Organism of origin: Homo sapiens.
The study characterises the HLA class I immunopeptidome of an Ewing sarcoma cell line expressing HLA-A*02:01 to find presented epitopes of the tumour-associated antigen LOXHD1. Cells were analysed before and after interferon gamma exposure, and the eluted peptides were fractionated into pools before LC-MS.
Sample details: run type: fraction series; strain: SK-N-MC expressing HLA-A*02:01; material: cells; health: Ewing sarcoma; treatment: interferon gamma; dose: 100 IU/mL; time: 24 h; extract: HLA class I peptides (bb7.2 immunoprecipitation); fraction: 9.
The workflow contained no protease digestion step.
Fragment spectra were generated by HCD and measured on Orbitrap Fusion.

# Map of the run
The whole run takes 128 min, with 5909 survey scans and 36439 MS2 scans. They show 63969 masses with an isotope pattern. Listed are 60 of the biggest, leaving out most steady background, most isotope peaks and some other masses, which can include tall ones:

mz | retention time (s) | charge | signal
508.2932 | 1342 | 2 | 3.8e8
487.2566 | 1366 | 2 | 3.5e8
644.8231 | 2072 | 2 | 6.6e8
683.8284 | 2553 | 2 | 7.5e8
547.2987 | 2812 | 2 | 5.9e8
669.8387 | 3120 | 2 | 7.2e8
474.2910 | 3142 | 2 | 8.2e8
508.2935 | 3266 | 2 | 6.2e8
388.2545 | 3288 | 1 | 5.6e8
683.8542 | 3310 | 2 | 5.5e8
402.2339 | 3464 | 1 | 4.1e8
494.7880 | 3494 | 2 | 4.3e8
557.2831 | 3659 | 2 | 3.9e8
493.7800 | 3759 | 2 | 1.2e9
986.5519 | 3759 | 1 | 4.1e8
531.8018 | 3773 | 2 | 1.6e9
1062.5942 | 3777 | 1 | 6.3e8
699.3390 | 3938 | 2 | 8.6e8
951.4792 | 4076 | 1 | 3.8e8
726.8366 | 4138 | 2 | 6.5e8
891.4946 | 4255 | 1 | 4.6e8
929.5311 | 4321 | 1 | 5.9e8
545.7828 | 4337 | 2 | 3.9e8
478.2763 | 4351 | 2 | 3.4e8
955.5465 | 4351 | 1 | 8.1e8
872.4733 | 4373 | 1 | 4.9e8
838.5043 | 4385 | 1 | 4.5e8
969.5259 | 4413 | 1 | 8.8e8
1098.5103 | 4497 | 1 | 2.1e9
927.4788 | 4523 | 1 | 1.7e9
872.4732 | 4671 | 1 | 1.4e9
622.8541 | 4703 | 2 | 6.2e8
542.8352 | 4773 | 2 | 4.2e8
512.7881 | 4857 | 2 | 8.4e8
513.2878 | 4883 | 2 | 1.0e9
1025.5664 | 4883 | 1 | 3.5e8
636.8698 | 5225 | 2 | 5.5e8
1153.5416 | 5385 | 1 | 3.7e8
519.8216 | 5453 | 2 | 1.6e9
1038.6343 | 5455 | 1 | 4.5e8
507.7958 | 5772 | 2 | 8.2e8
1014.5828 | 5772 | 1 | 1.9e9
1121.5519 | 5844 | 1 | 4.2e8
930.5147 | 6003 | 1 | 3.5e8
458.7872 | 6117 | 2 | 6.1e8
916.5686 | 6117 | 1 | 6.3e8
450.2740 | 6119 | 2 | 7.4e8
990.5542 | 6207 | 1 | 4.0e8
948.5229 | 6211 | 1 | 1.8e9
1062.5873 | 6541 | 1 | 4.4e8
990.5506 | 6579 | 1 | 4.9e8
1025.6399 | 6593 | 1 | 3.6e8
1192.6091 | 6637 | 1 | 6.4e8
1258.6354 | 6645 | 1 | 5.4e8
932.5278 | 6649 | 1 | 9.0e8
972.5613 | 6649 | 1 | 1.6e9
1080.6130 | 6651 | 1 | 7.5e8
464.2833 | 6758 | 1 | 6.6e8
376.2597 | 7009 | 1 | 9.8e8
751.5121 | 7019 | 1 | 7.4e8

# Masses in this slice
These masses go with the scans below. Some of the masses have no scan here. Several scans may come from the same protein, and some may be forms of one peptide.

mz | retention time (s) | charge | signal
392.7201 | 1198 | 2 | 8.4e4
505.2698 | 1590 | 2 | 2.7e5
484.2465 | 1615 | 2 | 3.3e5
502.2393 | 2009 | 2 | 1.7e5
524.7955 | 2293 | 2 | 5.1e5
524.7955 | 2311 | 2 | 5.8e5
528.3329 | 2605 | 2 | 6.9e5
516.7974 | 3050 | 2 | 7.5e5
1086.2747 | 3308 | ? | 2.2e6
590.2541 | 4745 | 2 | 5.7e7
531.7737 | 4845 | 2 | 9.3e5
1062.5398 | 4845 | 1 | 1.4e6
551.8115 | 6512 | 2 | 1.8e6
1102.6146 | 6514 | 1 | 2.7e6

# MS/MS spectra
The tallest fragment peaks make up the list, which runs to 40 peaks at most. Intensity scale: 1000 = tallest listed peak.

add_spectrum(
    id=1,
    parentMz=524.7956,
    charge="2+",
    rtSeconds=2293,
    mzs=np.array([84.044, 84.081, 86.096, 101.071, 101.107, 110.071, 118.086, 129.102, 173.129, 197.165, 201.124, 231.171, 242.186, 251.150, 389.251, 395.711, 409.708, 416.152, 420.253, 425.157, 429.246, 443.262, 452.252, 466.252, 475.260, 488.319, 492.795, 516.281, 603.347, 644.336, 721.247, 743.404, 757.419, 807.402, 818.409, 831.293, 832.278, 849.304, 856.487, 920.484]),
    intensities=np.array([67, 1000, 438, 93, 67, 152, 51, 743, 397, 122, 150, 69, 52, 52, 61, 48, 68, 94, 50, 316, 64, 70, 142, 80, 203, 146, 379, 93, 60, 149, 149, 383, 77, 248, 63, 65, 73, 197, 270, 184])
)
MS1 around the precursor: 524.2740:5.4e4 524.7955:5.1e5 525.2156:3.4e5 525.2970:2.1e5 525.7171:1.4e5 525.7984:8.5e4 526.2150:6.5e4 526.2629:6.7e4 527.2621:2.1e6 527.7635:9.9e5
Sequences that fit:
#1 KLGM[+15.9949]ESRLV | 80%
#2 KLGM[+15.9949]DLTRV | 10%
Ion assignments, assuming the first:
84.044 → immonium E-H2O
84.081 → immonium K-NH3
86.096 → immonium L/I
101.107 → a1
118.086 → y1
231.171 → y2
242.186 → b2
409.708 → b7^2
466.252 → b8^2
492.795 → precursor-CH4SO^2
516.281 → precursor-NH3^2
603.347 → y5
743.404 → y7-CH4SO
807.402 → y7
818.409 → b7
856.487 → y8-CH4SO
920.484 → y8

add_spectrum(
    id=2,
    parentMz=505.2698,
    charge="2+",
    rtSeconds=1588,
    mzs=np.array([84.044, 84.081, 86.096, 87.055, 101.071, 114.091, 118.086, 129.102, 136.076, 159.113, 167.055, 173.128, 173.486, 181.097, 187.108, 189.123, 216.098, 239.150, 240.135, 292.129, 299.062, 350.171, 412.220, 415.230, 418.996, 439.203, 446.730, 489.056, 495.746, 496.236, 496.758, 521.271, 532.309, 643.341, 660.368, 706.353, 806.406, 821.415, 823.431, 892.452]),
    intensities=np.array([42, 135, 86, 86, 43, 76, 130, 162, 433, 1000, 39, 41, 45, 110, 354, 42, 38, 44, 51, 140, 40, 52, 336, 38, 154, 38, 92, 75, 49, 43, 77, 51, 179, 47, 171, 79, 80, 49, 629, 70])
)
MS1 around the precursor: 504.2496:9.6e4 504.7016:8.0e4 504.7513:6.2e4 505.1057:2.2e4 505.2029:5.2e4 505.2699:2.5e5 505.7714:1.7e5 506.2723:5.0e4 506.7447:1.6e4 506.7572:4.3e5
Sequences that fit:
#1 SVYQKTNAV | 99%
Protein: Drebrin-like protein (DBNL, Q9UJU6)
Ion assignments:
84.044 → immonium Q-NH3
84.081 → immonium K-NH3
87.055 → immonium N
101.071 → immonium Q
118.086 → y1
136.076 → immonium Y
159.113 → a2
187.108 → b2
189.123 → y2
216.098 → int(TN)
292.129 → int(YQ)
350.171 → b3
412.220 → y7^2
415.230 → int(KTNA)
446.730 → b8^2
496.758 → precursor-NH3^2
521.271 → int(YQKT)
532.309 → y5
643.341 → y6-NH3
660.368 → y6
806.406 → y7-NH3
821.415 → b7
823.431 → y7
892.452 → b8

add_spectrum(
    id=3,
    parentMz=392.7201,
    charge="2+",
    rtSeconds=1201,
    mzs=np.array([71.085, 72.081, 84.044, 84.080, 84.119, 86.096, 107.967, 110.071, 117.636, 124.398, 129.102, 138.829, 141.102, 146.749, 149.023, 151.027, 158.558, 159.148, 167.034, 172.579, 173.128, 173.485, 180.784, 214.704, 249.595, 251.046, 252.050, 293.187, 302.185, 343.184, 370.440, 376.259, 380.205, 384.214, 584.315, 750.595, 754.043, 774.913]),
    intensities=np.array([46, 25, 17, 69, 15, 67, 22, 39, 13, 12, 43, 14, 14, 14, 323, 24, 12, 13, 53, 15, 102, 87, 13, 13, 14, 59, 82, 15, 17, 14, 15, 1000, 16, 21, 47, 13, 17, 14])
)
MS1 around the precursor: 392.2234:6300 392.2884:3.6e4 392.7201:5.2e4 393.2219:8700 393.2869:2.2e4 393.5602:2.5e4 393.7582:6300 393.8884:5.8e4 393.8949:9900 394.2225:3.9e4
Sequences that fit: no peptide assigned

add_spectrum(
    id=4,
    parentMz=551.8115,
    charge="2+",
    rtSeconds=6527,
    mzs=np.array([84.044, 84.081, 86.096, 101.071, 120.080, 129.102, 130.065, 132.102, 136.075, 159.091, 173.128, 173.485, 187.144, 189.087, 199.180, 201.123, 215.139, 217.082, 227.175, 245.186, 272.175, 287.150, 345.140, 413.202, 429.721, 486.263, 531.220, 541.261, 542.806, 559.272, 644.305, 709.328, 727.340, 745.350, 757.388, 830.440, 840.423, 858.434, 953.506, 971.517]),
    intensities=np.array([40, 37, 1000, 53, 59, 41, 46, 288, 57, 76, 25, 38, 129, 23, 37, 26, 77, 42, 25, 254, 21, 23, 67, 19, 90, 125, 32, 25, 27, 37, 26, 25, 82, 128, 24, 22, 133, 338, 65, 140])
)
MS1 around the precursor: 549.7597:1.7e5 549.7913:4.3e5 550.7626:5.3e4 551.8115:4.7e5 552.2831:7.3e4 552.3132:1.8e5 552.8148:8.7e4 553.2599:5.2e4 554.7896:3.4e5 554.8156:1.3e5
Sequences that fit:
#1 TLSEQWIIL | 99%
Protein: Midasin (MDN1, Q9NU22)
Ion assignments:
84.044 → immonium E-H2O
86.096 → immonium L/I
101.071 → immonium Q
132.102 → y1
159.091 → immonium W
173.128 → int(LS-CO)
187.144 → a2
189.087 → int(SE-CO)
201.123 → int(LS)
215.139 → b2
217.082 → int(SE)
227.175 → y2-H2O
245.186 → y2
345.140 → int(SEQ)
413.202 → b4-H2O
531.220 → int(SEQW)
541.261 → b5-H2O
542.806 → precursor-H2O^2
559.272 → b5
727.340 → b6-H2O
745.350 → b6
830.440 → a7
840.423 → b7-H2O
858.434 → b7
953.506 → b8-H2O
971.517 → b8

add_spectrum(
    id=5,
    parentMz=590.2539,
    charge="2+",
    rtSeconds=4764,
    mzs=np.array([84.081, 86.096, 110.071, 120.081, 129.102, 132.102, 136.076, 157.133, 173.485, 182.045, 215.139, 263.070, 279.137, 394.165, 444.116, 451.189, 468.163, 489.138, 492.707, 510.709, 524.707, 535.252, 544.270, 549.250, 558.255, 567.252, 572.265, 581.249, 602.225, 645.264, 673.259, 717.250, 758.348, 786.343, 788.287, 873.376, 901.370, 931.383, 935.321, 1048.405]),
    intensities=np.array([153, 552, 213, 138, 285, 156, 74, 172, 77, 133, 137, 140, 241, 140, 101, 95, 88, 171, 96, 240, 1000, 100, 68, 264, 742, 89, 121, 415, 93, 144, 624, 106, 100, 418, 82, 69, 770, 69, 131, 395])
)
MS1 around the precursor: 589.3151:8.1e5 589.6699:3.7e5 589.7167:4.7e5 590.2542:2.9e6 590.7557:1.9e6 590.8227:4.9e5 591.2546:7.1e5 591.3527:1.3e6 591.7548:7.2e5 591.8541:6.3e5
Sequences that fit: unidentified

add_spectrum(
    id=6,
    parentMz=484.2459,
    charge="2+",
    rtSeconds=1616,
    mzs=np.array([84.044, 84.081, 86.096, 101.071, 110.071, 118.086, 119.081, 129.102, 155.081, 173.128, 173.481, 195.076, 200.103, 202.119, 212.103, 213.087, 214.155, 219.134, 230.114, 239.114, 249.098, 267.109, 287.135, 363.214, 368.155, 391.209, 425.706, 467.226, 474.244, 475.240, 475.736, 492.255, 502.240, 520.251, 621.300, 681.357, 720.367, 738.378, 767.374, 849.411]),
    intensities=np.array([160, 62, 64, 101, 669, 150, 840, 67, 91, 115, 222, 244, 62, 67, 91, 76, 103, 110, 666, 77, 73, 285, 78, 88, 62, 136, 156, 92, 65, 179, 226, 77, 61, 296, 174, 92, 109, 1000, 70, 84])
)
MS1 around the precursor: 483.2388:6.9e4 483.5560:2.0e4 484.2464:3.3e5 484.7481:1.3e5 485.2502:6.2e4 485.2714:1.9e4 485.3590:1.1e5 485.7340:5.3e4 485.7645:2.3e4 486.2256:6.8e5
Sequences that fit:
#1 TQGPVHETV | 99%
Protein: Receptor-type tyrosine-protein phosphatase kappa (PTPRK, Q15262)
Ion assignments:
84.044 → immonium E-H2O
101.071 → immonium Q
110.071 → immonium H
118.086 → y1
155.081 → int(GP)
202.119 → a2
212.103 → b2-H2O
213.087 → b2-NH3
219.134 → y2
230.114 → b2
239.114 → int(HE-CO)
249.098 → int(HE-H2O)
267.109 → int(HE)
287.135 → b3
368.155 → int(HET)
391.209 → int(GPVH)
425.706 → b8^2
467.226 → y4-H2O
475.240 → precursor-H2O^2
475.736 → precursor-NH3^2
681.357 → y6
720.367 → y7-H2O
738.378 → y7
849.411 → y8-NH3

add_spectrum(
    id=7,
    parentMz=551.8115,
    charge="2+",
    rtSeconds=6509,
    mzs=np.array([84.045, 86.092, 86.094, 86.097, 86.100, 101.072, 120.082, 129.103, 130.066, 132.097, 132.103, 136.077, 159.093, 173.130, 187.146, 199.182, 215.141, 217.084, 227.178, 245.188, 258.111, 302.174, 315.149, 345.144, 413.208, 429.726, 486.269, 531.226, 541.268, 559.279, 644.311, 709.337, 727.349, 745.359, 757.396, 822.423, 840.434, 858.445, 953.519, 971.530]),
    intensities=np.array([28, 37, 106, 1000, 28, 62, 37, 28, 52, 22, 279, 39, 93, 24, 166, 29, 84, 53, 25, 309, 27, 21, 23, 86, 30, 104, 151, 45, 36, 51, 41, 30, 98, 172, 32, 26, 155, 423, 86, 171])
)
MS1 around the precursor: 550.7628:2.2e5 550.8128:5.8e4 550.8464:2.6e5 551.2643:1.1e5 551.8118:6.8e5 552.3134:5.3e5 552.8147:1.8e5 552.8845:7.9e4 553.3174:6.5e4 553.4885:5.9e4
Same precursor as scan 4 and at about the same time. Shared peaks include that scan's b2, b5, b6, b7, b8, y1 and y2.
Sequences that fit:
#1 TLSEQWIIL | 99%
Protein: Midasin (MDN1, Q9NU22)
Ion assignments:
84.045 → immonium E-H2O
86.097 → immonium L/I
101.072 → immonium Q
132.103 → y1
159.093 → immonium W
187.146 → a2
215.141 → b2
217.084 → int(SE)
227.178 → y2-H2O
245.188 → y2
258.111 → int(EQ)
302.174 → b3
315.149 → int(QW)
345.144 → int(SEQ)
413.208 → b4-H2O
531.226 → int(SEQW)
541.268 → b5-H2O
559.279 → b5
727.349 → b6-H2O
745.359 → b6
840.434 → b7-H2O
858.445 → b7
953.519 → b8-H2O
971.530 → b8

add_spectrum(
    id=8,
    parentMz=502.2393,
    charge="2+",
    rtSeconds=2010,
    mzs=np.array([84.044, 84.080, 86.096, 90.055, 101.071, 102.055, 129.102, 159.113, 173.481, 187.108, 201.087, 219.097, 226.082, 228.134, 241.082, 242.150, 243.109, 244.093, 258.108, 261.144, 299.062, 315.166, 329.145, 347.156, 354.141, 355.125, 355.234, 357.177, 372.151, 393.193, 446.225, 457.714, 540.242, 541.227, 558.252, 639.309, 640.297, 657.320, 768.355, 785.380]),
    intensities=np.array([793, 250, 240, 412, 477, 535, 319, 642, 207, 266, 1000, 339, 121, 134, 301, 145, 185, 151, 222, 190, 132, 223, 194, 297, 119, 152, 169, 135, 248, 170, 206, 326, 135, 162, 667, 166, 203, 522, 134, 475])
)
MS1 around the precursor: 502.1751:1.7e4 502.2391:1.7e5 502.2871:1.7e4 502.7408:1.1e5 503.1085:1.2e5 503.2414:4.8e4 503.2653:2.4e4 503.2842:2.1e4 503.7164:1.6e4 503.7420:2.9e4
Sequences that fit:
#1 SVQNEVQEA | 99%
Protein: Nucleoprotein TPR (TPR, P12270)
Ion assignments:
84.044 → immonium E-H2O
90.055 → y1
101.071 → immonium Q
102.055 → immonium E
159.113 → a2
187.108 → b2
201.087 → y2-H2O
219.097 → y2
226.082 → int(NE-H2O)
228.134 → int(VQ)
243.109 → int(QN)
244.093 → int(NE)
258.108 → int(QE)
315.166 → b3
329.145 → y3-H2O
347.156 → y3
354.141 → int(QNE-H2O)
357.177 → int(EVQ)
372.151 → int(QNE)
446.225 → y4
540.242 → b5-H2O
541.227 → b5-NH3
558.252 → b5
639.309 → b6-H2O
640.297 → b6-NH3
657.320 → b6
768.355 → b7-NH3
785.380 → b7

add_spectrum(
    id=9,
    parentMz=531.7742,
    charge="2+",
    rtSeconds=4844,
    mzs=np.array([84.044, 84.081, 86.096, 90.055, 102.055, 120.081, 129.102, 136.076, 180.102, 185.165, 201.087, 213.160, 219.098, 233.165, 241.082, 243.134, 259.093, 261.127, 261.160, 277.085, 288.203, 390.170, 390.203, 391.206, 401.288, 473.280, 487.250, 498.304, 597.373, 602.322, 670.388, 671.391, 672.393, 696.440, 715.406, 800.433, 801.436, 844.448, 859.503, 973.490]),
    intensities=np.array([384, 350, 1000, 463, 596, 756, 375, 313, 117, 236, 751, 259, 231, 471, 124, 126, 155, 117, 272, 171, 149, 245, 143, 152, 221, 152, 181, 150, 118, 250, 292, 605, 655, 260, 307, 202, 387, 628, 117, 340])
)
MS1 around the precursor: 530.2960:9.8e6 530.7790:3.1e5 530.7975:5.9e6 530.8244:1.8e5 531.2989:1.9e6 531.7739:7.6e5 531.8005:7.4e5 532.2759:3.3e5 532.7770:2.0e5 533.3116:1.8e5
Sequences that fit:
#1 VLLM[+15.9949]ELEEA | 99%
Protein: Nucleoprotein TPR (TPR, P12270)
Ion assignments:
84.044 → immonium E-H2O
86.096 → immonium L/I
90.055 → y1
102.055 → immonium E
185.165 → a2
201.087 → y2-H2O
213.160 → b2
219.098 → y2
390.170 → int(LM[+15.9949]E)
473.280 → b4
602.322 → b5
715.406 → b6
844.448 → b7
973.490 → b8

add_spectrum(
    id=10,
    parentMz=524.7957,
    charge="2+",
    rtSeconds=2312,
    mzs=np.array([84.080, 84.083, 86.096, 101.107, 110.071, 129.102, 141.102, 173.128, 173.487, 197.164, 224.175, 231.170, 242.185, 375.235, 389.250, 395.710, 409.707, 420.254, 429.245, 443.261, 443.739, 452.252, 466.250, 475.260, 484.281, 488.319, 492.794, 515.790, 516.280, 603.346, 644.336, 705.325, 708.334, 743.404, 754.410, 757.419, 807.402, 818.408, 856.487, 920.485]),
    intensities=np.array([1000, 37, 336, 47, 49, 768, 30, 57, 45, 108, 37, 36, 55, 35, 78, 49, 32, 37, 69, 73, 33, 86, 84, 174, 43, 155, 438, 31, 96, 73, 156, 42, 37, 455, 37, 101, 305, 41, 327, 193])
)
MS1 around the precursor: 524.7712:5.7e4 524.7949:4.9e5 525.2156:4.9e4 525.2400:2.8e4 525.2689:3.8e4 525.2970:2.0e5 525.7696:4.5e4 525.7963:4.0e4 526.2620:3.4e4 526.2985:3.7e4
Sequences that fit:
#1 KLGM[+15.9949]DLTRV | 50%
#2 KLGM[+15.9949]ESRLV | 50%
Protein: Oxysterol-binding protein-related protein 11 (OSBPL11, Q9BXB4), if the peptide is right
Ion assignments, assuming the first:
84.080 → immonium K-NH3
86.096 → immonium L/I
101.107 → a1
224.175 → b2-H2O
242.185 → b2
375.235 → y3
466.250 → b8^2
488.319 → y4
492.794 → precursor-CH4SO^2
515.790 → precursor-H2O^2
516.280 → precursor-NH3^2
603.346 → y5
743.404 → y7-CH4SO
807.402 → y7
856.487 → y8-CH4SO
920.485 → y8

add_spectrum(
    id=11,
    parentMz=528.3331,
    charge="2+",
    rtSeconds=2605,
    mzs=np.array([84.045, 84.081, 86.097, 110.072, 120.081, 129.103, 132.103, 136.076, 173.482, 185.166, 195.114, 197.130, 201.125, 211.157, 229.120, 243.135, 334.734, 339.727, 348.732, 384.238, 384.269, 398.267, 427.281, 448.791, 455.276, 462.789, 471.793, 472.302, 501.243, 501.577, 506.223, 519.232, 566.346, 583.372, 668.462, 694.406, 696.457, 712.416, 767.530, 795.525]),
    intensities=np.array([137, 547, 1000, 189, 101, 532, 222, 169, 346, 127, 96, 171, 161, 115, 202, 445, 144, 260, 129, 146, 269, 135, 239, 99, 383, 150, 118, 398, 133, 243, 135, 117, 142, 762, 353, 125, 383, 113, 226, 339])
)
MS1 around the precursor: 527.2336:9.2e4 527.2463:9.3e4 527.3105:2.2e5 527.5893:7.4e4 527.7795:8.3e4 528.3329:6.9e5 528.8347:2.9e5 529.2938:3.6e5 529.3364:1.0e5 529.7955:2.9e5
Sequences that fit:
#1 RVQAKIVEL | 99%
Protein: Midasin (MDN1, Q9NU22)
Ion assignments:
84.045 → immonium E-H2O
84.081 → immonium K-NH3
86.097 → immonium L/I
132.103 → y1
201.125 → int(VE-CO)
229.120 → int(VE)
243.135 → y2-H2O
339.727 → b6-H2O^2
348.732 → b6^2
384.238 → b3
398.267 → b7^2
427.281 → a4
455.276 → b4
462.789 → b8^2
566.346 → b5-NH3
583.372 → b5
668.462 → a6
696.457 → b6
767.530 → a7
795.525 → b7

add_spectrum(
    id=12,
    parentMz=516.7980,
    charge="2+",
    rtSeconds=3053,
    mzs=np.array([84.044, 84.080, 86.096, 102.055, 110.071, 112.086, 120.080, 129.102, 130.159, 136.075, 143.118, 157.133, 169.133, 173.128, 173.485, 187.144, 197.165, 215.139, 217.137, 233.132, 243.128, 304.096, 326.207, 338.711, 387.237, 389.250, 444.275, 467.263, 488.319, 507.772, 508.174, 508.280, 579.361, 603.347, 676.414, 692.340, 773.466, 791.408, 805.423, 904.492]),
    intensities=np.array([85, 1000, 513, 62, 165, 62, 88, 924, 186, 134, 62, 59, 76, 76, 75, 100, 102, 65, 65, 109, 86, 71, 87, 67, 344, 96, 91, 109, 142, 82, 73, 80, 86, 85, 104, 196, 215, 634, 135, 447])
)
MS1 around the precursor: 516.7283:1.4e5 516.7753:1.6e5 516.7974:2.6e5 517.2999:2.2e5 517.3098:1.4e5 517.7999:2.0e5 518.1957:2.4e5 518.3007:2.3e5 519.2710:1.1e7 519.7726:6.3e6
Sequences that fit:
#1 KLGMDLTRV | 95%
Protein: Oxysterol-binding protein-related protein 11 (OSBPL11, Q9BXB4)
Ion assignments:
84.080 → immonium K-NH3
86.096 → immonium L/I
112.086 → immonium R-NH3
304.096 → int(GMD)
488.319 → y4
508.280 → precursor-NH3^2
603.347 → y5
791.408 → y7
904.492 → y8

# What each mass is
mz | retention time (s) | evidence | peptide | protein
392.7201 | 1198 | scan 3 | unlabelled | -
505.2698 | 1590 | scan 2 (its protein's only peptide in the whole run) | SVYQKTNAV | DBNL (rests on one peptide)
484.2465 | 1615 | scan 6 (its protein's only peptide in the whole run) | TQGPVHETV | PTPRK (rests on one peptide)
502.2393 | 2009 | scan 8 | SVQNEVQEA | TPR
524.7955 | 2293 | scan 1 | KLGM[+15.9949]ESRLV (uncertain) | -
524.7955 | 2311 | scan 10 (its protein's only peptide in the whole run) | KLGM[+15.9949]DLTRV (only a guess) | OSBPL11, if the peptide is right (rests on one peptide)
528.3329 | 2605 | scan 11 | RVQAKIVEL | MDN1
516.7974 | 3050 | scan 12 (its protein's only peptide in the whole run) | KLGMDLTRV | OSBPL11 (rests on one peptide)
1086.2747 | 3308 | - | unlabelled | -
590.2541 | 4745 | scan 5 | unlabelled | -
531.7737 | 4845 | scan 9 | VLLM[+15.9949]ELEEA | TPR
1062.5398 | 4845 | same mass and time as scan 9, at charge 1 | VLLM[+15.9949]ELEEA | TPR
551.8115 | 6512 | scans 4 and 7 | TLSEQWIIL | MDN1
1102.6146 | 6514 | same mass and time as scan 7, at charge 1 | TLSEQWIIL | MDN1

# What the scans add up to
- Scans 4, 7 and 11: 2 peptides of Midasin (MDN1, Q9NU22). These scans cover residues 3926-3934 and 4245-4253 of its 5596 residues.
- Scans 8 and 9: 2 peptides of Nucleoprotein TPR (TPR, P12270). These scans cover residues 502-510 and 1042-1050 of its 2363 residues.